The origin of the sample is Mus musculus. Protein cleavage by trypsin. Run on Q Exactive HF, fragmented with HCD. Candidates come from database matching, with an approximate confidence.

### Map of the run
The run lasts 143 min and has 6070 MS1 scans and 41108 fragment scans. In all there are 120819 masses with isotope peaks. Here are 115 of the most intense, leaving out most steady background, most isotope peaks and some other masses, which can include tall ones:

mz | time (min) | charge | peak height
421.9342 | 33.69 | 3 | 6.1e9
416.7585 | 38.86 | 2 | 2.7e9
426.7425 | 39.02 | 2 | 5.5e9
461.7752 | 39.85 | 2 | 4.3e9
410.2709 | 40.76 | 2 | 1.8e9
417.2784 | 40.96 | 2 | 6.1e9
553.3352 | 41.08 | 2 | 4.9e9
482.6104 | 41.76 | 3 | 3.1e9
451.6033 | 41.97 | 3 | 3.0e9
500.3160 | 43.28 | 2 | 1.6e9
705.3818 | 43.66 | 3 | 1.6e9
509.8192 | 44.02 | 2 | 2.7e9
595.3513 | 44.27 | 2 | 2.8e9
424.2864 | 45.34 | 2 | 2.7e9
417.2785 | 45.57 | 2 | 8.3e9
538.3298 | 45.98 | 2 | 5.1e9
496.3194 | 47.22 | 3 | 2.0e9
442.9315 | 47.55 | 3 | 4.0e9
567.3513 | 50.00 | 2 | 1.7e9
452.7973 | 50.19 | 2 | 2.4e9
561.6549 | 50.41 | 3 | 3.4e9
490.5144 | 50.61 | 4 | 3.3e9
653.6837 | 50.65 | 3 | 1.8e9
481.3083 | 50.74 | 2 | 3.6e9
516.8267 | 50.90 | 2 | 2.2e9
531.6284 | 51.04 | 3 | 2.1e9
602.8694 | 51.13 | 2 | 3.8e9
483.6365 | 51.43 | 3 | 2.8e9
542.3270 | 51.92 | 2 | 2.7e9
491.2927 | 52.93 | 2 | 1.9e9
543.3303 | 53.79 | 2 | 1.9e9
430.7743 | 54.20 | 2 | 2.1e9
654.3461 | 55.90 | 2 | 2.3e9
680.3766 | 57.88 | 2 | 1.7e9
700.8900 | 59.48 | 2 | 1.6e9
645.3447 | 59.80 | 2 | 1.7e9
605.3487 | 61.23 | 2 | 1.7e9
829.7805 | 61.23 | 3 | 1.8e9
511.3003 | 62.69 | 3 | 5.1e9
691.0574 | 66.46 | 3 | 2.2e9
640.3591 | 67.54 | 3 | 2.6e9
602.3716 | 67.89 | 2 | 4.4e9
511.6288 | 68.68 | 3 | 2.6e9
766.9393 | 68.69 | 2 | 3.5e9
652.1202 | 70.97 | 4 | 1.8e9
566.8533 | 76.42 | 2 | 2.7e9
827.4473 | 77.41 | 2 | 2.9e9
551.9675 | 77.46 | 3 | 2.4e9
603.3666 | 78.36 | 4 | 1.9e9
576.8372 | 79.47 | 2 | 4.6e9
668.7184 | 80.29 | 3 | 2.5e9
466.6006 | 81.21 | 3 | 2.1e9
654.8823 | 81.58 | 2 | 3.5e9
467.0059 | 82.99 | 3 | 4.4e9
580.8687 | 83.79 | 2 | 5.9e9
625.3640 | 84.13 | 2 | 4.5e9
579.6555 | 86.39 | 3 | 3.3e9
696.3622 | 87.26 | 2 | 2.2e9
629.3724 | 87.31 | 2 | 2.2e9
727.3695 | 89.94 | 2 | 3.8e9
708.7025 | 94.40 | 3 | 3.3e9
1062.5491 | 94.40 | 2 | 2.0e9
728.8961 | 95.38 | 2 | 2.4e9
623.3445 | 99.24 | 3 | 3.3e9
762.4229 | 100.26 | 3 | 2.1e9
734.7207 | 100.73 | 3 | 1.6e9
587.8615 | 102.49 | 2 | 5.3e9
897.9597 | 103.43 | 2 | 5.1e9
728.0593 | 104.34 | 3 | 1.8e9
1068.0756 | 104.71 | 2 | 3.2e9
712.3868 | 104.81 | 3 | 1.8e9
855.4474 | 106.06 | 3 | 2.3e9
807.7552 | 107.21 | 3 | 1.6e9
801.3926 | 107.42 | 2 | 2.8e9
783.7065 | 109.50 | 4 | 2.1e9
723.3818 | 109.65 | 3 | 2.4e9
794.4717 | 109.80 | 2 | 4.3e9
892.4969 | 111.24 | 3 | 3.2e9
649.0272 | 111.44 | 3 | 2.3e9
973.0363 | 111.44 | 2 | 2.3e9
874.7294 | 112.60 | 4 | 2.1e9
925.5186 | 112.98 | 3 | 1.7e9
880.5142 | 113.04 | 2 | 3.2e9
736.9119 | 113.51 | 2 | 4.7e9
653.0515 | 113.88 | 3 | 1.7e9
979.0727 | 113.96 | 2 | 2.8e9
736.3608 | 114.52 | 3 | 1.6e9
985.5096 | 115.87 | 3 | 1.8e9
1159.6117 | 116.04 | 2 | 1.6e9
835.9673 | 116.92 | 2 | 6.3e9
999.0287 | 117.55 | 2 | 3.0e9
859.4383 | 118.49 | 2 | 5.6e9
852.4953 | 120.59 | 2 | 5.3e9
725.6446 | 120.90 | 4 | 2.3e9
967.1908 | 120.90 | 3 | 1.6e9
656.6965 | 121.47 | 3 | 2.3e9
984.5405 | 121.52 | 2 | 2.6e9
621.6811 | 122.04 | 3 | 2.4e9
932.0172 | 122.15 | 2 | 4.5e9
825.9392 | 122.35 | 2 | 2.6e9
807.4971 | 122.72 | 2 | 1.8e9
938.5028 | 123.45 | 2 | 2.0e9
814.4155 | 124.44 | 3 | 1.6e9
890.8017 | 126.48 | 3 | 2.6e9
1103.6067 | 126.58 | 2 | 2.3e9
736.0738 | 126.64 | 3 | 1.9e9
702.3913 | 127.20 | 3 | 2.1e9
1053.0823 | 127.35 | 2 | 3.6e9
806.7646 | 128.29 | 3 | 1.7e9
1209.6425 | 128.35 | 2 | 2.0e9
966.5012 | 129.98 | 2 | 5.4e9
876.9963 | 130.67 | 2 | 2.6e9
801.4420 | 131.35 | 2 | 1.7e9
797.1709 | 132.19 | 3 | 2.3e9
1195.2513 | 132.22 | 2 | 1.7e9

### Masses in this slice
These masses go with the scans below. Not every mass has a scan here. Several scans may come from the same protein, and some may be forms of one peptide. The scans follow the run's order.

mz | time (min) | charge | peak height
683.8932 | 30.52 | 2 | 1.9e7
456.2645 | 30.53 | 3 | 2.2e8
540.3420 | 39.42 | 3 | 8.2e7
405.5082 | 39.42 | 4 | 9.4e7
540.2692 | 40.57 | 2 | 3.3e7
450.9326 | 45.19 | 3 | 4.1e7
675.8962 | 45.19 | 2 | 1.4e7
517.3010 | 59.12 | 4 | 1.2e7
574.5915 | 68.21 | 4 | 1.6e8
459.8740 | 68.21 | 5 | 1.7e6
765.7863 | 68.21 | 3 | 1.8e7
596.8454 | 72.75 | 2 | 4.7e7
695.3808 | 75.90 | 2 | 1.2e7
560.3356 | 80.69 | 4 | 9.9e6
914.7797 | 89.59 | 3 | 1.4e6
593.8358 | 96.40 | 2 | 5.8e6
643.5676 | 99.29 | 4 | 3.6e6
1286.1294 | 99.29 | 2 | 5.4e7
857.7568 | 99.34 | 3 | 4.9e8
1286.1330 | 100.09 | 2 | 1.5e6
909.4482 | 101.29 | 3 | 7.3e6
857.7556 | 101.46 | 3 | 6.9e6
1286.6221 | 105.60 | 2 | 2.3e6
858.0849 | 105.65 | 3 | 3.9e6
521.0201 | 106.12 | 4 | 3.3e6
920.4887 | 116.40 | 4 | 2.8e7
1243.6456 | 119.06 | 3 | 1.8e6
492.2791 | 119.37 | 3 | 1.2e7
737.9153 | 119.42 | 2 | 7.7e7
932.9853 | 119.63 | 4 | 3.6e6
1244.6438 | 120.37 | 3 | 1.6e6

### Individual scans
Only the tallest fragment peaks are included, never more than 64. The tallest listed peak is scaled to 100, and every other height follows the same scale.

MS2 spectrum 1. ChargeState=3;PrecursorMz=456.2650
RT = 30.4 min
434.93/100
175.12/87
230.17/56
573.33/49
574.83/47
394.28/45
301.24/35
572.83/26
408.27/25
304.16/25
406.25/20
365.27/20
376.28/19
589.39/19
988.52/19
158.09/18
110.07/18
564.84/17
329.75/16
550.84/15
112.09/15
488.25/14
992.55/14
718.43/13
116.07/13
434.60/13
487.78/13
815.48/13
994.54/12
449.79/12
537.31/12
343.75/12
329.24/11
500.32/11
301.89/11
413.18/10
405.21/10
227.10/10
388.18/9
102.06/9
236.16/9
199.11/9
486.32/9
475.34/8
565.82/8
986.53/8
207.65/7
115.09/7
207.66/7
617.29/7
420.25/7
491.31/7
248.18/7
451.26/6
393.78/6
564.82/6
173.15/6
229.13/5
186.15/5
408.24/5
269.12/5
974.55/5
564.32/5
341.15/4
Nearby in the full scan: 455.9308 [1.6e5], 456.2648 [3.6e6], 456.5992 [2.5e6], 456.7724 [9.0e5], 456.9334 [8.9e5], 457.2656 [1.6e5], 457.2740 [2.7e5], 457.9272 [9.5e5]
Rank 1: [+229.1629]-VK[+229.1629]EM[+15.9949]TER (very strong, 99%)
From: Myosin-6 (Myh6, Q02566) (or a close relative)
What each peak is:
434.93: precursor-CH4SO+++
175.12: y1
230.17: cleaved tag
301.24: a1
408.27: b3++
304.16: y2
158.09: y1-NH3
112.09: Imm-R-NH3
488.25: y4-CH4SO
343.75: b2++
329.24: b1
405.21: y3
388.18: y3-NH3
102.06: Imm-E
617.29: y5-CH4SO
974.55: y6-CH4SO
341.15: y5++

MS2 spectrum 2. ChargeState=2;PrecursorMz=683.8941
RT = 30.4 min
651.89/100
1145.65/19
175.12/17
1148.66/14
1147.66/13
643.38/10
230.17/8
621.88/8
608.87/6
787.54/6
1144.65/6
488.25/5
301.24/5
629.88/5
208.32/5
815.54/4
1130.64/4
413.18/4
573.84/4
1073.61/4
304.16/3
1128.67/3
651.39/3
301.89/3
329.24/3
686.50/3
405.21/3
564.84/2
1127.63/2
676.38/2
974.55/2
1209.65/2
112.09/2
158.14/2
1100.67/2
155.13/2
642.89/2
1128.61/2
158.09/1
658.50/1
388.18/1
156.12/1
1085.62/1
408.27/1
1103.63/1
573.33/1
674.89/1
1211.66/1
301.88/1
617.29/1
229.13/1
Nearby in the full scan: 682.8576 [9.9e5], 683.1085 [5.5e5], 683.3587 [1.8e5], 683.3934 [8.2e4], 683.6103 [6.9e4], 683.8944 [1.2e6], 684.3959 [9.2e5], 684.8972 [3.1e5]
Same neutral mass as scan 1, in a different charge state and at about the same time. Recurring here: scan 1's b1, y1, y2 and y3.
Rank 1: [+229.1629]-VK[+229.1629]EM[+15.9949]TER (very strong, 99%)
From: Myosin-6 (Myh6, Q02566) (or a close relative)
What each peak is:
651.89: precursor-CH4SO++
175.12: y1
230.17: cleaved tag
787.54: a3
488.25: y4-CH4SO
301.24: a1
815.54: b3
304.16: y2
1128.67: b6-CH4SO
329.24: b1
686.50: b2
405.21: y3
974.55: y6-CH4SO
112.09: Imm-R-NH3
158.09: y1-NH3
658.50: a2
388.18: y3-NH3
674.89: precursor-H2O++
617.29: y5-CH4SO

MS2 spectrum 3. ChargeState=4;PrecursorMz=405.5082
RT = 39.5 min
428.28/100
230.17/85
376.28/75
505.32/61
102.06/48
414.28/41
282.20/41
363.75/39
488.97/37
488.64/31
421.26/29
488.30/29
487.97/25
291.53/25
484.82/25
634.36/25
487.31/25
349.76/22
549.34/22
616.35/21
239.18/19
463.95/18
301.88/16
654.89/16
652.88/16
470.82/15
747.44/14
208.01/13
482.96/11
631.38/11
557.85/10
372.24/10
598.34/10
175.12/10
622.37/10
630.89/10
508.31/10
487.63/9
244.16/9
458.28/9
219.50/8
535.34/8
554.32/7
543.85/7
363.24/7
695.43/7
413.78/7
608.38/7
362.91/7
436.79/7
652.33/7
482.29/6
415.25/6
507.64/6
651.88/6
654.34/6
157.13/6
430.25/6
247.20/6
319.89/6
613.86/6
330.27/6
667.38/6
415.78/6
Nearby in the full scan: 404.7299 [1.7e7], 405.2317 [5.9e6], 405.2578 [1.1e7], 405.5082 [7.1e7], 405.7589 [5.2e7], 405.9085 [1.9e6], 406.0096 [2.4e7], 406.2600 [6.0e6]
Rank 1: [+229.1629]-RK[+229.1629]ELEEK[+229.1629] (strong, 90%)
From: Myosin-6 (Myh6, Q02566) (or a close relative)
What each peak is:
428.28: b3-NH3++
230.17: cleaved tag
376.28: y1
505.32: y2
102.06: Imm-E
363.75: b2-NH3++
291.53: b3+++
484.82: b4-NH3++
634.36: y3
487.31: y2-H2O
549.34: b5-NH3++
616.35: y3-H2O
747.44: y4
557.85: b5++
372.24: b5+++
622.37: b6++
244.16: y2-H2O++
608.38: y6-H2O++
436.79: b3++
415.25: b6+++
613.86: b6-NH3++

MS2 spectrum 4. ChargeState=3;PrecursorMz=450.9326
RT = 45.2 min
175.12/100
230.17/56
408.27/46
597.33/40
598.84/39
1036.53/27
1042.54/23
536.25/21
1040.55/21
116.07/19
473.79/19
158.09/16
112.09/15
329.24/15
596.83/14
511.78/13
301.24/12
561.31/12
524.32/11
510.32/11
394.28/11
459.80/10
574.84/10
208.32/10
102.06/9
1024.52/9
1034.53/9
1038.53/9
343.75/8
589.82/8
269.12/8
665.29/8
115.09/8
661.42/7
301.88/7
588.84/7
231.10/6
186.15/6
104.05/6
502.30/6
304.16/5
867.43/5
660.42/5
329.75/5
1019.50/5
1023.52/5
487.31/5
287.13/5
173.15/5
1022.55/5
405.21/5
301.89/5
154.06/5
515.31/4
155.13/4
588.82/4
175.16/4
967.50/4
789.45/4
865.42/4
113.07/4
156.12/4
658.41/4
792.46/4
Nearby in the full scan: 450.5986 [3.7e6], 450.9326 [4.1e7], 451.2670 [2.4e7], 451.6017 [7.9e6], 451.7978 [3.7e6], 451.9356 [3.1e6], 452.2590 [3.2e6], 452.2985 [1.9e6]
Compared with scan 1, the neutral mass is about 16.00 Da lighter. Recurring here: scan 1's b1, b2++, b3++, y1, y2 and y3.
Rank 1: [+229.1629]-VK[+229.1629]EMTER (very strong, 99%)
From: Myosin-6 (Myh6, Q02566) (or a close relative)
What each peak is:
175.12: y1
230.17: cleaved tag
408.27: b3++
536.25: y4
473.79: b4++
158.09: y1-NH3
112.09: Imm-R-NH3
329.24: b1
511.78: y6++
301.24: a1
524.32: b5++
102.06: Imm-E
343.75: b2++
665.29: y5
588.84: b6++
104.05: Imm-M
304.16: y2
287.13: y2-NH3
1022.55: y6
405.21: y3
515.31: b5-H2O++

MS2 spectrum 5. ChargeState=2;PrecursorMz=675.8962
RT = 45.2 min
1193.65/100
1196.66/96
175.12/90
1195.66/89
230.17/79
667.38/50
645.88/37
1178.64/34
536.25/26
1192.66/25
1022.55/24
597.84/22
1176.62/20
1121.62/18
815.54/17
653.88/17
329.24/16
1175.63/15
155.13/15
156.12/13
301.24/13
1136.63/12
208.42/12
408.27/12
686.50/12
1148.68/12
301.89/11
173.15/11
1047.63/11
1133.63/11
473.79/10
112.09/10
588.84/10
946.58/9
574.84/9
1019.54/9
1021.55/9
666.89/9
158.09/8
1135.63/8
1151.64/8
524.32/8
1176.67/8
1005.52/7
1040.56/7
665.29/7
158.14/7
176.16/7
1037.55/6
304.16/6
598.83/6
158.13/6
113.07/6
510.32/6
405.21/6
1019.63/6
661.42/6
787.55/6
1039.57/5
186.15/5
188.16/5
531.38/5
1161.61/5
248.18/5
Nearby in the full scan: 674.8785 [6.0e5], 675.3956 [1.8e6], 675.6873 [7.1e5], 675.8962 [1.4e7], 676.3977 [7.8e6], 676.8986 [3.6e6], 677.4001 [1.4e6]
The same neutral mass as scan 4, in a different charge state and at about the same time. The peaks in common include scan 4's b5++, b6++, y1, y2, y3, y4, y5 and y6.
Rank 1: [+229.1629]-VK[+229.1629]EMTER (very strong, 99%)
From: Myosin-6 (Myh6, Q02566) (or a close relative)
What each peak is:
175.12: y1
230.17: cleaved tag
667.38: precursor-NH3++
536.25: y4
1022.55: y6
815.54: b3
329.24: b1
301.24: a1
686.50: b2
1148.68: a6
1047.63: b5
473.79: b4++
112.09: Imm-R-NH3
588.84: b6++
946.58: b4
666.89: precursor-H2O++
158.09: y1-NH3
524.32: b5++
1176.67: b6
1005.52: y6-NH3
665.29: y5
304.16: y2
405.21: y3
1019.63: a5
787.55: a3

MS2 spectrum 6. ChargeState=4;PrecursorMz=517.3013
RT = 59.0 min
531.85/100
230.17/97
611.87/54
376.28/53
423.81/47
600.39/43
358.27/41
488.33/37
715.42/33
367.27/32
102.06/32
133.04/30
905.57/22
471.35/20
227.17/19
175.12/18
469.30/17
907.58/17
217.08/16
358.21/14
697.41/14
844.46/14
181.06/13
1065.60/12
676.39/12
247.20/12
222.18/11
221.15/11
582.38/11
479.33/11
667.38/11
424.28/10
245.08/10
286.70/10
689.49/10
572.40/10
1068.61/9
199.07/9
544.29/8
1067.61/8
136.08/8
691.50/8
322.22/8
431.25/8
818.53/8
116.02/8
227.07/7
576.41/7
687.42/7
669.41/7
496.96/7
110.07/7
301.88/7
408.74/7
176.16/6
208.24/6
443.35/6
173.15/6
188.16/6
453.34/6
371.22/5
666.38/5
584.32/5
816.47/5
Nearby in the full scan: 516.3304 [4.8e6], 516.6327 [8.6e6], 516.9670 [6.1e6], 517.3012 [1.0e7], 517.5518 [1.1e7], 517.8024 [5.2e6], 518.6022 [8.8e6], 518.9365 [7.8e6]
Rank 1: K[+229.1629]LEDEC[+57.0215]SELK[+229.1629]K[+229.1629] (strong, 90%) or [+229.1629]-KLEDEC[+57.0215]SELK[+229.1629]K[+229.1629] (very weak, 10%)
Positional isomers that this scan does not fully resolve.
From: Myosin-6 (Myh6, Q02566) (or a close relative)
What each peak is (first sequence):
531.85: y5++
230.17: cleaved tag
611.87: y6++
376.28: y1
423.81: y3++
600.39: b3
358.27: y1-H2O
488.33: y4++
715.42: b4
367.27: y2++
102.06: Imm-E
133.04: Imm-C(cam)
471.35: b2
227.17: b2-H2O++
217.08: int. SE
358.21: b4++
697.41: b4-H2O
844.46: b5
676.39: y7++
582.38: b3-H2O
479.33: y4-H2O++
667.38: y7-H2O++
245.08: int. ED
572.40: a3
199.07: int. SE-H2O
227.07: int. ED-H2O
687.42: a4
443.35: a2
453.34: b2-H2O
816.47: a5

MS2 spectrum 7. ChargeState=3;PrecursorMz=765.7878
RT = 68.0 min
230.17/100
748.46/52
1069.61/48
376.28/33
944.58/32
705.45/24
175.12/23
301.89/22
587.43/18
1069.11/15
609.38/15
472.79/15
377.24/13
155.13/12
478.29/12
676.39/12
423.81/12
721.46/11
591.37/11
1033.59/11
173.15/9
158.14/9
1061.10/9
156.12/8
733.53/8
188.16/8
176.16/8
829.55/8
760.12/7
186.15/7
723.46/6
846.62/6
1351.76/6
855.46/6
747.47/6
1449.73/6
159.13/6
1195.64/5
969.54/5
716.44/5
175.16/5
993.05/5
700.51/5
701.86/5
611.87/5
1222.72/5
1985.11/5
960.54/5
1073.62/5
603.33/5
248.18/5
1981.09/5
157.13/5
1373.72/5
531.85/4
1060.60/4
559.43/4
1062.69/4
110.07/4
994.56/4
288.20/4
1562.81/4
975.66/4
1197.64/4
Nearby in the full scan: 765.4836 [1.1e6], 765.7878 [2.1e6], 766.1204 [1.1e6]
Against scan 6, this peptide measures about 229.17 Da heavier. Shared peaks include scan 6's y1, y3++, y5++, y6++ and y7++. Shifted by that mass, divided by the ion's charge: that scan's b2 to 700.51, b3 to 829.55, b4 to 944.58, b4++ to 472.79, b5 to 1073.62.
Rank 1: [+229.1629]-K[+229.1629]LEDEC[+57.0215]SELK[+229.1629]K[+229.1629] (very strong, 99%)
From: Myosin-6 (Myh6, Q02566) (or a close relative)
What each peak is:
230.17: cleaved tag
376.28: y1
944.58: b4
587.43: b1
472.79: b4++
676.39: y7++
423.81: y3++
733.53: y2
829.55: b3
760.12: precursor-NH3+++
846.62: y3
1351.76: y7
1449.73: b8
700.51: b2
611.87: y6++
1222.72: y6
960.54: b10++
1073.62: b5
531.85: y5++
559.43: a1
1062.69: y5
1562.81: b9
975.66: y4

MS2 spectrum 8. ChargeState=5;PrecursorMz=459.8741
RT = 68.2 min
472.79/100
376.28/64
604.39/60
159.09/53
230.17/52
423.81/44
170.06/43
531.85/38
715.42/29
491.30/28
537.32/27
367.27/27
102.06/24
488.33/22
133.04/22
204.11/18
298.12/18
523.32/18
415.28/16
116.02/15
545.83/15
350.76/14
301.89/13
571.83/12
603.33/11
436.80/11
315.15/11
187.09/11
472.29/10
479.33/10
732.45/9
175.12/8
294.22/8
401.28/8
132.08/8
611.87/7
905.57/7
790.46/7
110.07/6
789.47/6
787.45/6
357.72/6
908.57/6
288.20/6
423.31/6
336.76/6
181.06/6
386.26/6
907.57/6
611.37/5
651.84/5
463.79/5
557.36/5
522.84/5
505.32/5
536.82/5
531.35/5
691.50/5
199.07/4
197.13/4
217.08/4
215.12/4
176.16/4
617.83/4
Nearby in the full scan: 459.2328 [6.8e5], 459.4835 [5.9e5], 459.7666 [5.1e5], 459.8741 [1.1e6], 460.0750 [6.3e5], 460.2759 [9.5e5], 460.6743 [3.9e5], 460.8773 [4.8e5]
Same neutral mass as scan 7, at another charge and at about the same time. Recurring here: that scan's b4++, y1, y3++, y5++ and y6++.
Rank 1: [+229.1629]-K[+229.1629]LEDEC[+57.0215]SELK[+229.1629]K[+229.1629] (very strong, 99%)
From: Myosin-6 (Myh6, Q02566) (or a close relative)
What each peak is:
472.79: b4++
376.28: y1
230.17: cleaved tag
423.81: y3++
531.85: y5++
537.32: b5++
367.27: y2++
102.06: Imm-E
488.33: y4++
133.04: Imm-C(cam)
415.28: b3++
350.76: b2++
479.33: y4-H2O++
294.22: b1++
611.87: y6++
651.84: b7-H2O++
463.79: b4-H2O++
522.84: y5-H2O++

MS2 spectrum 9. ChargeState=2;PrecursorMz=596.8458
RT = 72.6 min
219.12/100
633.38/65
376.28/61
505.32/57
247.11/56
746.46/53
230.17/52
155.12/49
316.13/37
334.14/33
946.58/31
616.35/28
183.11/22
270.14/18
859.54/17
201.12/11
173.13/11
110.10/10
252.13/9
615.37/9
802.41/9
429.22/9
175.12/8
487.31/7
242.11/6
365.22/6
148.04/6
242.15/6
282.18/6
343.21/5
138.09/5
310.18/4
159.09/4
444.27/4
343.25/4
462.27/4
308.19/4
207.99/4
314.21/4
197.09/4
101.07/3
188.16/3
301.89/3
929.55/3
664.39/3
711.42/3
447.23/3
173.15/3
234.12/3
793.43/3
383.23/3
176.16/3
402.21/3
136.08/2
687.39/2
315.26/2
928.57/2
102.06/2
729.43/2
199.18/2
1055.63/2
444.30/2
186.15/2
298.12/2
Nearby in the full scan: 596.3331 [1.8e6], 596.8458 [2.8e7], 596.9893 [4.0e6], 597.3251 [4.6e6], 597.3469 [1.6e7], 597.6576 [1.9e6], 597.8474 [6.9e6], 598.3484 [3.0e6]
Rank 1: M[+15.9949]VSLLQEK[+229.1629] (very strong, 99%)
From: Myosin-6 (Myh6, Q02566) (or a close relative)
What each peak is:
219.12: a2
633.38: y3
376.28: y1
505.32: y2
247.11: b2
746.46: y4
230.17: cleaved tag
316.13: b3-H2O
334.14: b3
946.58: y6
616.35: y3-NH3
183.11: b2-CH4SO
270.14: b3-CH4SO
859.54: y5
201.12: int. SL
173.13: int. SL-CO
615.37: y3-H2O
429.22: b4-H2O
487.31: y2-H2O
365.22: y4-NH3++
242.15: int. LQ
314.21: int. SLL
101.07: Imm-Q
929.55: y6-NH3
447.23: b4
383.23: b4-CH4SO
928.57: y6-H2O
102.06: Imm-E
729.43: y4-NH3

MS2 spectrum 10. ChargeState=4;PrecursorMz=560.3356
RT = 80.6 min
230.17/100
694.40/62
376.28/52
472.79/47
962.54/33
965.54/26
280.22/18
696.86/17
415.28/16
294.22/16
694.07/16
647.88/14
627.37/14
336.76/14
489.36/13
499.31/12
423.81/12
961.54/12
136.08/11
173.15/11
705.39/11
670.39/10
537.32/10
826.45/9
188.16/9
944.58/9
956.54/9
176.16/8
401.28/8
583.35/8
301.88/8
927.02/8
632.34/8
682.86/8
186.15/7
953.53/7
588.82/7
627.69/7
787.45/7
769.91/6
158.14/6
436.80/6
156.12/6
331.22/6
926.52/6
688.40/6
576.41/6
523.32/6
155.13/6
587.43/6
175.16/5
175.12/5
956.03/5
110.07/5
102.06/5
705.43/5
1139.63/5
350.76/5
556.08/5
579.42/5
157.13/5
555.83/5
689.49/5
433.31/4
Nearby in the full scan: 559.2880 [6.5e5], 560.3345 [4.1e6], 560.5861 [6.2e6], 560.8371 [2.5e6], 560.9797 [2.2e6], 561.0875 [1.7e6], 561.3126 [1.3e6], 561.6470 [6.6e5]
Against scan 8, the neutral mass is about 57.02 Da lighter. Recurring here: scan 8's b1++, b2++, b3++, b4++, b5++, y1 and y3++. Shifted by that mass, divided by the ion's charge: that scan's y6++ to 583.35.
Rank 1: [+229.1629]-K[+229.1629]LEDECSELK[+229.1629]K[+229.1629] (very strong, 98%)
From: Myosin-6 (Myh6, Q02566) (or a close relative)
What each peak is:
230.17: cleaved tag
376.28: y1
472.79: b4++
696.86: b8++
415.28: b3++
294.22: b1++
647.88: y7++
423.81: y3++
705.39: y8++
537.32: b5++
826.45: y10++
944.58: b4
583.35: y6++
632.34: b7++
588.82: b6++
769.91: y9++
587.43: b1
102.06: Imm-E
350.76: b2++
556.08: precursor-NH3++++
555.83: precursor-H2O++++

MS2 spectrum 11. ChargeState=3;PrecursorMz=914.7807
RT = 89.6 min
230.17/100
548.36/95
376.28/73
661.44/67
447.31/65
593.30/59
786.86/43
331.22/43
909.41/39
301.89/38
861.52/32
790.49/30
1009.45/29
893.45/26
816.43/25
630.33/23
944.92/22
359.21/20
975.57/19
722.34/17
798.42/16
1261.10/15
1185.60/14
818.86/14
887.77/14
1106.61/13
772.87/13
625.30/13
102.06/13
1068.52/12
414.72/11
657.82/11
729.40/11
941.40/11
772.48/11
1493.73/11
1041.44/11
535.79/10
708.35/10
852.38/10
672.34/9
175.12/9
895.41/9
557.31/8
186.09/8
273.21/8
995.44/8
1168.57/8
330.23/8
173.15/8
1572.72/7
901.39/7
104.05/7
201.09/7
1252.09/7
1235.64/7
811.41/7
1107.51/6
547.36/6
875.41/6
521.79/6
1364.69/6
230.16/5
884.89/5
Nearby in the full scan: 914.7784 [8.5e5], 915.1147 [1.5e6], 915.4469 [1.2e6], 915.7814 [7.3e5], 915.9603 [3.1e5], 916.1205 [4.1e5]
Rank 1: [+229.1629]-EM[+15.9949]TERLEDEEEMNAELTAK[+229.1629] (very strong, 99%)
From: Myosin-6 (Myh6, Q02566) (or a close relative)
What each peak is:
230.17: cleaved tag
548.36: y3
376.28: y1
661.44: y4
447.31: y2
331.22: a1
861.52: y6
790.49: y5
893.45: precursor-CH4SO+++
359.21: b1
975.57: y7
1185.60: b8-CH4SO
818.86: b11++
1106.61: y8
625.30: b8++
102.06: Imm-E
1068.52: y16++
941.40: b13++
772.48: y5-H2O
1493.73: y11
1041.44: b15++
672.34: b4-CH4SO
186.09: int. NA
1572.72: b11-CH4SO
104.05: Imm-M
201.09: int. AE
1235.64: y9
875.41: b5-NH3
1364.69: y10

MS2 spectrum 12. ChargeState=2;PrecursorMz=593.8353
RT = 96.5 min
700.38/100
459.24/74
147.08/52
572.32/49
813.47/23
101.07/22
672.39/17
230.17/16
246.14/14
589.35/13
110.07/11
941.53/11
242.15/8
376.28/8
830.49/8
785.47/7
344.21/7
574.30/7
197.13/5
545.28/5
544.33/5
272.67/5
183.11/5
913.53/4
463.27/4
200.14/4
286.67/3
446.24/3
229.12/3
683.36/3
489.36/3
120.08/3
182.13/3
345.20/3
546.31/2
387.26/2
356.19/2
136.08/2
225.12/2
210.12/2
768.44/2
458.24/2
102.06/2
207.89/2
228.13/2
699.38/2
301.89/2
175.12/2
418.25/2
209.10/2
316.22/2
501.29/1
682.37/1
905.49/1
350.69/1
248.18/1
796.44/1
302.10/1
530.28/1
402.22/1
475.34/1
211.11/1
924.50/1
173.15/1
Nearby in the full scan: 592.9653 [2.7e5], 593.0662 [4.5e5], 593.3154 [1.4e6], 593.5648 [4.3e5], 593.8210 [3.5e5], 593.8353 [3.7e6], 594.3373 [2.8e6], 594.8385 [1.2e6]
Rank 1: [+229.1629]-NDLQLQVQ (very strong, 99%)
From: Myosin-6 (Myh6, Q02566) (or a close relative)
What each peak is:
700.38: b4
459.24: b2
147.08: y1
572.32: b3
813.47: b5
101.07: Imm-Q
672.39: a4
230.17: cleaved tag
246.14: y2
941.53: b6
242.15: int. LQ
785.47: a5
344.21: b1
544.33: a3
913.53: a6
229.12: y2-NH3
683.36: b4-NH3
356.19: y3-H2O
228.13: y2-H2O
316.22: a1
682.37: b4-H2O
796.44: b5-NH3
924.50: b6-NH3

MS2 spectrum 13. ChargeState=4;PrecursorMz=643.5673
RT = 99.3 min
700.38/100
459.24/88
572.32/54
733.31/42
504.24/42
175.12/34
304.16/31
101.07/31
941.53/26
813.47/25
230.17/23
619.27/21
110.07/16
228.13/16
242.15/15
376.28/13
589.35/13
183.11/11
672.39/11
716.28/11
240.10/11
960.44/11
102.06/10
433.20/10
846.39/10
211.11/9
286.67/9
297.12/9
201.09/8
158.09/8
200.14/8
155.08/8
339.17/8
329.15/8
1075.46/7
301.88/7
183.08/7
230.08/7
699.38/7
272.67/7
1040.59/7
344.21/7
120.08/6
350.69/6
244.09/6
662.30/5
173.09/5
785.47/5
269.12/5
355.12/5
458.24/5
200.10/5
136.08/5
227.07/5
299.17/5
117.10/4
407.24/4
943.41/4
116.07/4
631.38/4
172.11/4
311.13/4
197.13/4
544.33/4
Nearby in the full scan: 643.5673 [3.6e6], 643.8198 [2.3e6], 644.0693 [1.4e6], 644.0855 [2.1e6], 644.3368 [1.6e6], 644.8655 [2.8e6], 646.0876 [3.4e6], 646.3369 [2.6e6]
Compared with scan 12, this peptide measures about 1384.58 Da heavier. The peaks in common include that scan's b1, b2, b3, b4, b5 and b6.
Rank 1: [+229.1629]-NDLQLQVQAEQDNLNDAEER (very strong, 99%)
From: Myosin-6 (Myh6, Q02566)
What each peak is:
700.38: b4
459.24: b2
572.32: b3
733.31: y6
504.24: y4
175.12: y1
304.16: y2
101.07: Imm-Q
941.53: b6
813.47: b5
230.17: cleaved tag
619.27: y5
228.13: int. QV
242.15: int. LQ
672.39: a4
716.28: y6-NH3
960.44: y8
102.06: Imm-E
433.20: y3
846.39: y7
201.09: int. AE
158.09: y1-NH3
200.14: int. QV-CO
329.15: int. QAE
1075.46: y9
183.08: int. AE-H2O
230.08: int. DN
1040.59: b7
344.21: b1
244.09: int. QD
173.09: int. AE-CO
785.47: a5
200.10: int. QA
299.17: int. VQA
943.41: y8-NH3
172.11: int. QA-CO
311.13: int. QAE-H2O
544.33: a3

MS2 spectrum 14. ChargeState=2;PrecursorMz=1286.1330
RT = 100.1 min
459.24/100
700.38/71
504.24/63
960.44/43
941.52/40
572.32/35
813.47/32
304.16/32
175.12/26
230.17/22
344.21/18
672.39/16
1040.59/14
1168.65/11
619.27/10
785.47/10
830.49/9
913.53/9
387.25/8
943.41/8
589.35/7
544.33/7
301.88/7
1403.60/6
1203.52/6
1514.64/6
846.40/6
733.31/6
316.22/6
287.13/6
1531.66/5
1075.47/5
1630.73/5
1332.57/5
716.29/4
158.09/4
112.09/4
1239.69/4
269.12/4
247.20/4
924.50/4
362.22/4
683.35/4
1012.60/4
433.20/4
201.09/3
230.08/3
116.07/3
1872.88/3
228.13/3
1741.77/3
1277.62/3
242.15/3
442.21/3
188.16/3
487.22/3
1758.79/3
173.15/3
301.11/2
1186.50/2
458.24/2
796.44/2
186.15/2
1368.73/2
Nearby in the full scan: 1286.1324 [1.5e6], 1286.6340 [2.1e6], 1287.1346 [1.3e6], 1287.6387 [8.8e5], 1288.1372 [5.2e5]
The same neutral mass as scan 13, at another charge. Shared peaks include that scan's y2, y3, y4, y5, y6, y7, y8 and y9.
Rank 1: [+229.1629]-NDLQLQVQAEQDNLNDAEER (very strong, 99%)
From: Myosin-6 (Myh6, Q02566)
What each peak is:
459.24: b2
700.38: b4
504.24: y4
960.44: y8
941.52: b6
572.32: b3
813.47: b5
304.16: y2
175.12: y1
230.17: cleaved tag
344.21: b1
672.39: a4
1040.59: b7
1168.65: b8
619.27: y5
785.47: a5
913.53: a6
943.41: y8-NH3
544.33: a3
1403.60: y12
1203.52: y10
1514.64: y13-NH3
846.40: y7
733.31: y6
316.22: a1
287.13: y2-NH3
1531.66: y13
1075.47: y9
1630.73: y14
1332.57: y11
716.29: y6-NH3
158.09: y1-NH3
112.09: Imm-R-NH3
1239.69: b9
924.50: b6-NH3
683.35: b4-NH3
1012.60: a7
433.20: y3
201.09: int. AE
230.08: int. DN
228.13: int. QV
1741.77: y15-NH3
1277.62: precursor-NH3++
242.15: int. LQ
442.21: b2-NH3
487.22: y4-NH3
1758.79: y15
301.11: int. NDA
1186.50: y10-NH3
796.44: b5-NH3
1368.73: b10

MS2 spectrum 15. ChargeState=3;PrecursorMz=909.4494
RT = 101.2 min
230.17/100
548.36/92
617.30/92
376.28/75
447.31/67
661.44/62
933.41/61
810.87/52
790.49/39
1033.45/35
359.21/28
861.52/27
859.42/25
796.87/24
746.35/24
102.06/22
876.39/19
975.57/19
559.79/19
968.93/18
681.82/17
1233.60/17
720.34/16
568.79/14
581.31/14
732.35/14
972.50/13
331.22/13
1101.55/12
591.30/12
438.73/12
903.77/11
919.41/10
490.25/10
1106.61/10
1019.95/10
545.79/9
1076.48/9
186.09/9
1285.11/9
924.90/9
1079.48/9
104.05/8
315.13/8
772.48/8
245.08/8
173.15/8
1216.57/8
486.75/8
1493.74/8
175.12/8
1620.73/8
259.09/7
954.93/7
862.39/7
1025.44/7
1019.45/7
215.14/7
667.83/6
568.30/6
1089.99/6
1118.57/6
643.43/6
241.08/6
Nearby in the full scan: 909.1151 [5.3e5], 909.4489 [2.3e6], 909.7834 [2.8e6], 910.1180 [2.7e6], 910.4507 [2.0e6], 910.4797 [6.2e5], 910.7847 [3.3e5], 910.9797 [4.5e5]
Compared with scan 11, the neutral mass is about 15.99 Da lighter. The peaks in common include scan 11's y2, y3, y4, y5, y6, y7, y8 and y11. Moved by the same mass, divided by the ion's charge: scan 11's b8++ to 617.30, b11++ to 810.87, b13++ to 933.41, b15++ to 1033.45.
Rank 1: [+229.1629]-EMTERLEDEEEMNAELTAK[+229.1629] (very strong, 99%)
From: Myosin-6 (Myh6, Q02566) (or a close relative)
What each peak is:
230.17: cleaved tag
548.36: y3
617.30: b8++
376.28: y1
447.31: y2
661.44: y4
933.41: b13++
810.87: b11++
790.49: y5
1033.45: b15++
359.21: b1
861.52: y6
859.42: b5-NH3
746.35: b10++
102.06: Imm-E
876.39: b12++
975.57: y7
559.79: b7++
968.93: b14++
681.82: b9++
1233.60: b8
720.34: b4
972.50: b6-NH3
331.22: a1
1101.55: b7-NH3
591.30: b3
438.73: b5++
903.77: precursor-NH3+++
490.25: b2
1106.61: y8
186.09: int. NA
924.90: b13-NH3++
104.05: Imm-M
315.13: int. NAE
772.48: y5-H2O
245.08: int. ED
1216.57: b8-NH3
486.75: b6-NH3++
1493.74: y11
1620.73: b11
259.09: int. EE
215.14: int. LT
1089.99: b16++
1118.57: b7
643.43: y4-H2O
241.08: int. EE-H2O

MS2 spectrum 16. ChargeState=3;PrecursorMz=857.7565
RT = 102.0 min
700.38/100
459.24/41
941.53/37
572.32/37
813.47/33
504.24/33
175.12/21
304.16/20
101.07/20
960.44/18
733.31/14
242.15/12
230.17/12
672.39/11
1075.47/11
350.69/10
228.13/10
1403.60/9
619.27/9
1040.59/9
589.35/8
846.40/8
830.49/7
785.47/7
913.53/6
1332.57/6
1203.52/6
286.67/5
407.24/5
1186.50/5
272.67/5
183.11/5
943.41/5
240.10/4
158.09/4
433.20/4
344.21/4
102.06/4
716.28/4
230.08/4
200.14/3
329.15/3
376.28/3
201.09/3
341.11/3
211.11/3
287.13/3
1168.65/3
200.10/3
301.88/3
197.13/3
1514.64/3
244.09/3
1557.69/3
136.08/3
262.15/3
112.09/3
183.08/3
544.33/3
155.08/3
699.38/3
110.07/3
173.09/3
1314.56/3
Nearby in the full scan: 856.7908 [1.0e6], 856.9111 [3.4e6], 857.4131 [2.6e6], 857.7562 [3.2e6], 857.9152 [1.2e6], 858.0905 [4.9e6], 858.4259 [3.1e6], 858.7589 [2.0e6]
Same neutral mass as scan 14, at another charge, but 2 min later. The peaks in common include scan 14's y5, y6, y7, y8, y9, y10, y11 and y12.
Rank 1: [+229.1629]-NDLQLQVQAEQDNLNDAEER (very strong, 99%)
From: Myosin-6 (Myh6, Q02566)
What each peak is:
700.38: b4
459.24: b2
941.53: b6
572.32: b3
813.47: b5
504.24: y4
175.12: y1
304.16: y2
101.07: Imm-Q
960.44: y8
733.31: y6
242.15: int. LQ
230.17: cleaved tag
672.39: a4
1075.47: y9
228.13: int. QV
1403.60: y12
619.27: y5
1040.59: b7
846.40: y7
785.47: a5
913.53: a6
1332.57: y11
1203.52: y10
1186.50: y10-NH3
943.41: y8-NH3
158.09: y1-NH3
433.20: y3
344.21: b1
102.06: Imm-E
716.28: y6-NH3
230.08: int. DN
200.14: int. QV-CO
329.15: int. QAE
201.09: int. AE
287.13: y2-NH3
1168.65: b8
200.10: int. QA
1514.64: y13-NH3
244.09: int. QD
112.09: Imm-R-NH3
183.08: int. AE-H2O
544.33: a3
173.09: int. AE-CO
1314.56: y11-H2O

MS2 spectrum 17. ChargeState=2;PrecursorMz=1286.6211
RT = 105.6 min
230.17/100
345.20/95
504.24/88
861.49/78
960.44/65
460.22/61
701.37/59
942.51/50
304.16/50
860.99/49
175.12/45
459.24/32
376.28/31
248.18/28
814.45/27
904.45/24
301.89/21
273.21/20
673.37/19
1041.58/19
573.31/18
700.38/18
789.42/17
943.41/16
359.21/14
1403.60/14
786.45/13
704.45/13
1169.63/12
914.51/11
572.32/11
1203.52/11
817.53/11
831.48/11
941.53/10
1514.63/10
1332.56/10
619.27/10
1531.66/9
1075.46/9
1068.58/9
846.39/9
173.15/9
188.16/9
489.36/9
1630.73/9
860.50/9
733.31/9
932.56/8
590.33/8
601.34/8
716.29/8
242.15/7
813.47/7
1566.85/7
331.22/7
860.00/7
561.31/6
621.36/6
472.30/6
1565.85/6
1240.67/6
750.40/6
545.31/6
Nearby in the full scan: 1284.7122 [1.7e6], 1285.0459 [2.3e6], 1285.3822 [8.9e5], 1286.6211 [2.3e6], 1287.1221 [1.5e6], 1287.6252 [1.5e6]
Relative to scan 14, the neutral mass is about 0.98 Da heavier. Shared peaks include scan 14's y7, y8, y9, y10, y11, y12, y13 and y14. Shifted by that mass: scan 14's b1 to 345.20, b2 to 460.22, b3 to 573.31, b4 to 701.37, b5 to 814.45.
Rank 1: [+229.1629]-N[+0.9840]DLQLQVQAEQDNLNDAEER (very strong, 99%)
From: Myosin-6 (Myh6, Q02566)
What each peak is:
230.17: cleaved tag
345.20: b1
504.24: y4
960.44: y8
460.22: b2
701.37: b4
942.51: b6
304.16: y2
175.12: y1
814.45: b5
673.37: a4
1041.58: b7
573.31: b3
943.41: y8-NH3
1403.60: y12
786.45: a5
1169.63: b8
914.51: a6
1203.52: y10
1514.63: y13-NH3
1332.56: y11
619.27: y5
1531.66: y13
1075.46: y9
846.39: y7
1630.73: y14
733.31: y6
716.29: y6-NH3
242.15: int. LQ
1240.67: b9
545.31: a3

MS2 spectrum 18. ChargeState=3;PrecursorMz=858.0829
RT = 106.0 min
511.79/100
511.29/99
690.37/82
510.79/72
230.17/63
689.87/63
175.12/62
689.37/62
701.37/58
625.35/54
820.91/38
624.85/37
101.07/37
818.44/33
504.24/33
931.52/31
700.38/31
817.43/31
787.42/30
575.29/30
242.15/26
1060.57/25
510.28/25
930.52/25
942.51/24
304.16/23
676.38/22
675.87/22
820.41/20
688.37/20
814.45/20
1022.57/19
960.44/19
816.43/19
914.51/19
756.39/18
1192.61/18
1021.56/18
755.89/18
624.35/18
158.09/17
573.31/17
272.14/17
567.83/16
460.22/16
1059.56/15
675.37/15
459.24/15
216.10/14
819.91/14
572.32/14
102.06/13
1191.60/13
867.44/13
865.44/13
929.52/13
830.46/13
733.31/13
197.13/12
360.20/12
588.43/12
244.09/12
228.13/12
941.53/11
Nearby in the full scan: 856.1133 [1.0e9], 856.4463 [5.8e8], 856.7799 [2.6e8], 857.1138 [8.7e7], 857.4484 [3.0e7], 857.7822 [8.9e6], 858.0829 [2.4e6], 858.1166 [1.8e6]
Same neutral mass as scan 17, in a different charge state and at about the same time. The peaks in common include scan 17's b4, b5, b6, y1, y2, y4, y6 and y8.
Rank 1: [+229.1629]-N[+0.9840]DLQLQVQAEQDNLNDAEER (moderate, 80%) or [+229.1629]-NDLQ[+0.9840]LQVQAEQDNLNDAEER (very weak, 15%)
Positional isomers that this scan does not fully resolve.
From: Myosin-6 (Myh6, Q02566)
What each peak is (first sequence):
230.17: cleaved tag
175.12: y1
701.37: b4
101.07: Imm-Q
504.24: y4
942.51: b6
304.16: y2
814.45: b5
960.44: y8
914.51: a6
158.09: y1-NH3
573.31: b3
460.22: b2
102.06: Imm-E
733.31: y6

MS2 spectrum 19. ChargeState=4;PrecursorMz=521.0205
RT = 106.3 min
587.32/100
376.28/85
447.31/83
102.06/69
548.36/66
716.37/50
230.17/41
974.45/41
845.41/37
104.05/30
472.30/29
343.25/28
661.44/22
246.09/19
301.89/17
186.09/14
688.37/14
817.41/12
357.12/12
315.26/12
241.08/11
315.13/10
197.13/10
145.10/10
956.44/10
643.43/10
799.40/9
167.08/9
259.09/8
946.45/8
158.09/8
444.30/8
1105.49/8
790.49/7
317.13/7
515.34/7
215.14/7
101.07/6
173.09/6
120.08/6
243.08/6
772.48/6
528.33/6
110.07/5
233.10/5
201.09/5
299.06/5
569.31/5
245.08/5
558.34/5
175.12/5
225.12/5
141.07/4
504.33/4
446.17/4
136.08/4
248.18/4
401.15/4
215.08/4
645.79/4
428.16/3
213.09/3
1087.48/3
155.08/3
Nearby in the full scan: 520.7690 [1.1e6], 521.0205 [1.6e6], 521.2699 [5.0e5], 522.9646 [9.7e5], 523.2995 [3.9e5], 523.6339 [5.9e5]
Rank 1: [+229.1629]-LEDEEEMNAELTAK[+229.1629] selected as M+1 (very strong, 99%)
From: Myosin-6 (Myh6, Q02566) (or a close relative)
What each peak is:
587.32: b3
376.28: y1
447.31: y2
102.06: Imm-E
548.36: y3
716.37: b4
230.17: cleaved tag
974.45: b6
845.41: b5
104.05: Imm-M
472.30: b2
343.25: b1
661.44: y4
246.09: int. MN
186.09: int. NA
688.37: a4
817.41: a5
315.26: a1
241.08: int. EE-H2O
315.13: int. NAE
197.13: int. LT-H2O
145.10: int. TA-CO
956.44: b6-H2O
643.43: y4-H2O
259.09: int. EE
946.45: a6
158.09: int. NA-CO
444.30: a2
1105.49: b7
790.49: y5
317.13: int. MNA
215.14: int. LT
173.09: int. TA
772.48: y5-H2O
201.09: int. AE
569.31: b3-H2O
245.08: int. ED
446.17: int. EMNA
1087.48: b7-H2O
155.08: int. TA-H2O

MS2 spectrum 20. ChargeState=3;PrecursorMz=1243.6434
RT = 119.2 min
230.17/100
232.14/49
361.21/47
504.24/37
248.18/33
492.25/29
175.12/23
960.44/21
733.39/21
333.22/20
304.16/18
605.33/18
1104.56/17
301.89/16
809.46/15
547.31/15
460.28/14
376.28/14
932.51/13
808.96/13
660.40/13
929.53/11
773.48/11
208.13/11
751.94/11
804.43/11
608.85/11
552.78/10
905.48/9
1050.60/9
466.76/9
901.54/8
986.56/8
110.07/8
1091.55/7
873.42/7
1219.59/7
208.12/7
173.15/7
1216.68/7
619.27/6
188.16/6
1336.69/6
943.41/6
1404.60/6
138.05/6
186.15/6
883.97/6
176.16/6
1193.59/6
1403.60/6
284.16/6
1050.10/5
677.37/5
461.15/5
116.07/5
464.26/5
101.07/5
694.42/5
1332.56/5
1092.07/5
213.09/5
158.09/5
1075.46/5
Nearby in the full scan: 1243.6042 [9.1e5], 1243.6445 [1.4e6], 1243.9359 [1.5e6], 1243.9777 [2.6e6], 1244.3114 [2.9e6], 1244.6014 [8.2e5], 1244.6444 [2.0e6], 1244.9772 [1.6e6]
Against scan 14, this peptide measures about 1157.66 Da heavier. Recurring here: scan 14's y1, y2, y4, y5, y8, y9, y11 and y12.
Rank 1: [+229.1629]-MVSLLQEK[+229.1629]NDLQLQVQAEQDNLNDAEER (very strong, 99%)
From: Myosin-6 (Myh6, Q02566)
What each peak is:
230.17: cleaved tag
361.21: b1
504.24: y4
175.12: y1
960.44: y8
333.22: a1
304.16: y2
809.46: b10++ isotope
547.31: b3
460.28: b2
808.96: b10++
660.40: b4
929.53: b12++
773.48: b5
1050.60: b14++ isotope
901.54: b6
619.27: y5
943.41: y8-NH3
1404.60: y12 isotope
1403.60: y12
1050.10: b14++
101.07: Imm-Q
694.42: b8++
1332.56: y11
158.09: y1-NH3
1075.46: y9

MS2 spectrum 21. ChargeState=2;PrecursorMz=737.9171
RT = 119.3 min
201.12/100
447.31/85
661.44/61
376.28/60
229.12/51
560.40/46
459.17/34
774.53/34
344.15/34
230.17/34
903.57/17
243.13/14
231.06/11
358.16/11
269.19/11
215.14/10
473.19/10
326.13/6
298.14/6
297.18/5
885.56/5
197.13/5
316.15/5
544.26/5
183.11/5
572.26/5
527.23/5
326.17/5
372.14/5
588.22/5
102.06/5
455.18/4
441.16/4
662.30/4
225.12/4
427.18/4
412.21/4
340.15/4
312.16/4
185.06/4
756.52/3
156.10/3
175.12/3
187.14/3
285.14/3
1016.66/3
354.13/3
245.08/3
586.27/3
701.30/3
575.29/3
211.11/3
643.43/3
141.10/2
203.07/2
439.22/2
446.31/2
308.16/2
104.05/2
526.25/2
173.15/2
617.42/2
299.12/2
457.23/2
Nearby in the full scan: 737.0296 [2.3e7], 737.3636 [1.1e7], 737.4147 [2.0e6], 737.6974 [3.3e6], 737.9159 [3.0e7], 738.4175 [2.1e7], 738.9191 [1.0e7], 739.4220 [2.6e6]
Rank 1: DIDDLELTLAK[+229.1629] (very strong, 99%)
From: Myosin-6 (Myh6, Q02566) (or a close relative)
What each peak is:
201.12: a2
447.31: y2
661.44: y4
376.28: y1
229.12: b2
560.40: y3
459.17: b4
774.53: y5
344.15: b3
230.17: cleaved tag
903.57: y6
243.13: int. LE
231.06: int. DD
358.16: int. DLE
215.14: int. LT
473.19: int. DDLE
326.13: b3-H2O
885.56: y6-H2O
197.13: int. LT-H2O
316.15: a3
544.26: a5
572.26: b5
102.06: Imm-E
441.16: b4-H2O
225.12: int. LE-H2O
340.15: int. DLE-H2O
756.52: y5-H2O
187.14: int. LT-CO
1016.66: y7
701.30: b6
211.11: b2-H2O
643.43: y4-H2O
203.07: int. DD-CO
457.23: int. IDDL

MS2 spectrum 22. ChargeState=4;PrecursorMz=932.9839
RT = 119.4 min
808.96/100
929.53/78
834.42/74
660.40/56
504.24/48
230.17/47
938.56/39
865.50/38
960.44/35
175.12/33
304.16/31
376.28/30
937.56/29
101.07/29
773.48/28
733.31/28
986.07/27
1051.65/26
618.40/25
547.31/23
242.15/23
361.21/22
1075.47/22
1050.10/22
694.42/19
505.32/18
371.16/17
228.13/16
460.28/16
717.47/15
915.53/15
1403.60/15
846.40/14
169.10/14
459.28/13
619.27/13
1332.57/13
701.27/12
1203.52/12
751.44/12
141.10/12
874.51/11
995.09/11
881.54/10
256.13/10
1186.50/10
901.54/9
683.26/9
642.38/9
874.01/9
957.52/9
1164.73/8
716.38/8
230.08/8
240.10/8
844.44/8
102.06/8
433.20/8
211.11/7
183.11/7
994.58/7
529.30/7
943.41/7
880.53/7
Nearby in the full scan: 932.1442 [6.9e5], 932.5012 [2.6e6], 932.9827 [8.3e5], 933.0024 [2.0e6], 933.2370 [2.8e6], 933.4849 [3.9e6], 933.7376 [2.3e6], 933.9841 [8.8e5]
Same neutral mass as scan 20, in a different charge state and at about the same time. The peaks in common include that scan's y1, y2, y4, y5, y8, y9, y11 and y12.
Rank 1: [+229.1629]-MVSLLQEK[+229.1629]NDLQLQVQAEQDNLNDAEER (very strong, 99%)
From: Myosin-6 (Myh6, Q02566)
What each peak is:
808.96: b10++
929.53: b12++
660.40: b4
504.24: y4
230.17: cleaved tag
865.50: b11++
960.44: y8
175.12: y1
304.16: y2
101.07: Imm-Q
773.48: b5
733.31: y6
986.07: b13++
547.31: b3
242.15: int. LQ
361.21: b1
1075.47: y9
1050.10: b14++
694.42: b8++
228.13: int. QV
460.28: b2
1403.60: y12
846.40: y7
619.27: y5
1332.57: y11
1203.52: y10
751.44: b9++
1186.50: y10-NH3
901.54: b6
642.38: b4-H2O
716.38: int. EK[+229.1629]ND
230.08: int. ND
102.06: Imm-E
433.20: y3
529.30: b3-H2O
943.41: y8-NH3

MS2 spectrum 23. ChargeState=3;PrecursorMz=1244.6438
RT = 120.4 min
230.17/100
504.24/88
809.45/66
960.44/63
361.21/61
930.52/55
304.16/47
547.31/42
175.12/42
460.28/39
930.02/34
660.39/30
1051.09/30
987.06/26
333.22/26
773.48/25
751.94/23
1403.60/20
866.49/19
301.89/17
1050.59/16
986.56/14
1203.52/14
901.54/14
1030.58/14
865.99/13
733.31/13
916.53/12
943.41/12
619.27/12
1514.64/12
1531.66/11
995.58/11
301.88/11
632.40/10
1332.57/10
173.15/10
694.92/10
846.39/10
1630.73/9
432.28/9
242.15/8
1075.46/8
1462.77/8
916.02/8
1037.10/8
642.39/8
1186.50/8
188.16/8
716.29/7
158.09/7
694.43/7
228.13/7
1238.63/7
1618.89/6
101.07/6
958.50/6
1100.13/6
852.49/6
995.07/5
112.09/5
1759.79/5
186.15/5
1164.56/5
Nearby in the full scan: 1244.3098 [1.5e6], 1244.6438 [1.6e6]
Rank 1: [+229.1629]-MVSLLQEK[+229.1629]N[+0.9840]DLQLQVQAEQDNLNDAEER selected as M+2 (strong, 90%)
From: Myosin-6 (Myh6, Q02566)
What each peak is:
230.17: cleaved tag
504.24: y4
809.45: b10++
960.44: y8
361.21: b1
930.52: b12++ isotope
304.16: y2
547.31: b3
175.12: y1
460.28: b2
930.02: b12++
660.39: b4
1051.09: b14++ isotope
987.06: b13++ isotope
333.22: a1
773.48: b5
751.94: b9++
1403.60: y12
866.49: b11++ isotope
1050.59: b14++
986.56: b13++
1203.52: y10
901.54: b6
1030.58: b7
865.99: b11++
733.31: y6
943.41: y8-NH3
619.27: y5
1514.64: y13-NH3
1531.66: y13
632.40: a4
1332.57: y11
694.92: b8++ isotope
846.39: y7
1630.73: y14
432.28: a2
242.15: int. LQ
1075.46: y9
642.39: b4-H2O
1186.50: y10-NH3
716.29: y6-NH3
158.09: y1-NH3
694.43: b8++
228.13: int. QV
101.07: Imm-Q
1100.13: b15++
112.09: Imm-R-NH3

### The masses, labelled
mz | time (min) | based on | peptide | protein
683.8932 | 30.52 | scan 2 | [+229.1629]-VK[+229.1629]EM[+15.9949]TER | Myh6 (or a close relative)
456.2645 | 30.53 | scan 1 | [+229.1629]-VK[+229.1629]EM[+15.9949]TER | Myh6 (or a close relative)
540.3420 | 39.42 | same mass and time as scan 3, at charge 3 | [+229.1629]-RK[+229.1629]ELEEK[+229.1629] | Myh6 (or a close relative)
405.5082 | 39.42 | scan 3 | [+229.1629]-RK[+229.1629]ELEEK[+229.1629] | Myh6 (or a close relative)
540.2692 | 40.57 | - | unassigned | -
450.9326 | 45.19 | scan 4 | [+229.1629]-VK[+229.1629]EMTER | Myh6 (or a close relative)
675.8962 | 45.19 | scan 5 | [+229.1629]-VK[+229.1629]EMTER | Myh6 (or a close relative)
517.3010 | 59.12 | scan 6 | K[+229.1629]LEDEC[+57.0215]SELK[+229.1629]K[+229.1629] (site uncertain) | Myh6 (or a close relative)
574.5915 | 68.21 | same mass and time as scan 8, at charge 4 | [+229.1629]-K[+229.1629]LEDEC[+57.0215]SELK[+229.1629]K[+229.1629] | Myh6 (or a close relative)
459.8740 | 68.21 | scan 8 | [+229.1629]-K[+229.1629]LEDEC[+57.0215]SELK[+229.1629]K[+229.1629] | Myh6 (or a close relative)
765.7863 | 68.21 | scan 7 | [+229.1629]-K[+229.1629]LEDEC[+57.0215]SELK[+229.1629]K[+229.1629] | Myh6 (or a close relative)
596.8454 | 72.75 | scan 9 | M[+15.9949]VSLLQEK[+229.1629] | Myh6 (or a close relative)
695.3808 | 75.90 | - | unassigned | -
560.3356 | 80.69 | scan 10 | [+229.1629]-K[+229.1629]LEDECSELK[+229.1629]K[+229.1629] | Myh6 (or a close relative)
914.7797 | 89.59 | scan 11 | [+229.1629]-EM[+15.9949]TERLEDEEEMNAELTAK[+229.1629] | Myh6 (or a close relative)
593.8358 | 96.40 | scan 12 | [+229.1629]-NDLQLQVQ | Myh6 (or a close relative)
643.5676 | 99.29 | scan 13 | [+229.1629]-NDLQLQVQAEQDNLNDAEER | Myh6
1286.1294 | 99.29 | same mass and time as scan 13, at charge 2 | [+229.1629]-NDLQLQVQAEQDNLNDAEER | Myh6
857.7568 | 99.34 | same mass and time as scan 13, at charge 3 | [+229.1629]-NDLQLQVQAEQDNLNDAEER | Myh6
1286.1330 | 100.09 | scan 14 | [+229.1629]-NDLQLQVQAEQDNLNDAEER | Myh6
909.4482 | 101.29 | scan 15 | [+229.1629]-EMTERLEDEEEMNAELTAK[+229.1629] | Myh6 (or a close relative)
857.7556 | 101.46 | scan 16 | [+229.1629]-NDLQLQVQAEQDNLNDAEER | Myh6
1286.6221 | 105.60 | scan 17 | [+229.1629]-N[+0.9840]DLQLQVQAEQDNLNDAEER | Myh6
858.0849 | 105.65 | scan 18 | [+229.1629]-N[+0.9840]DLQLQVQAEQDNLNDAEER (site uncertain) | Myh6
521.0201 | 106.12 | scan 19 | [+229.1629]-LEDEEEMNAELTAK[+229.1629] selected as M+1 | Myh6 (or a close relative)
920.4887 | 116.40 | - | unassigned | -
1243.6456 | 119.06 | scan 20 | [+229.1629]-MVSLLQEK[+229.1629]NDLQLQVQAEQDNLNDAEER | Myh6
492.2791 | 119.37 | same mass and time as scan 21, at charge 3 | DIDDLELTLAK[+229.1629] | Myh6 (or a close relative)
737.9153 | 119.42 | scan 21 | DIDDLELTLAK[+229.1629] | Myh6 (or a close relative)
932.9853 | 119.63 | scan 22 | [+229.1629]-MVSLLQEK[+229.1629]NDLQLQVQAEQDNLNDAEER | Myh6
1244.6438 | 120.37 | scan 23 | [+229.1629]-MVSLLQEK[+229.1629]N[+0.9840]DLQLQVQAEQDNLNDAEER selected as M+2 | Myh6

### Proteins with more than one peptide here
- Scans 1, 2, 3, 4, 5, 6, 7, 8, 9, 10, 11, 12, 13, 14, 15, 16, 17, 18, 19, 20, 21, 22 and 23: 10 peptides of Myosin-6 (Myh6, Q02566). These scans cover residues 872-906, 921-941 and 944-965 of its 1938 residues. 8 of the peptides could also come from a close relative.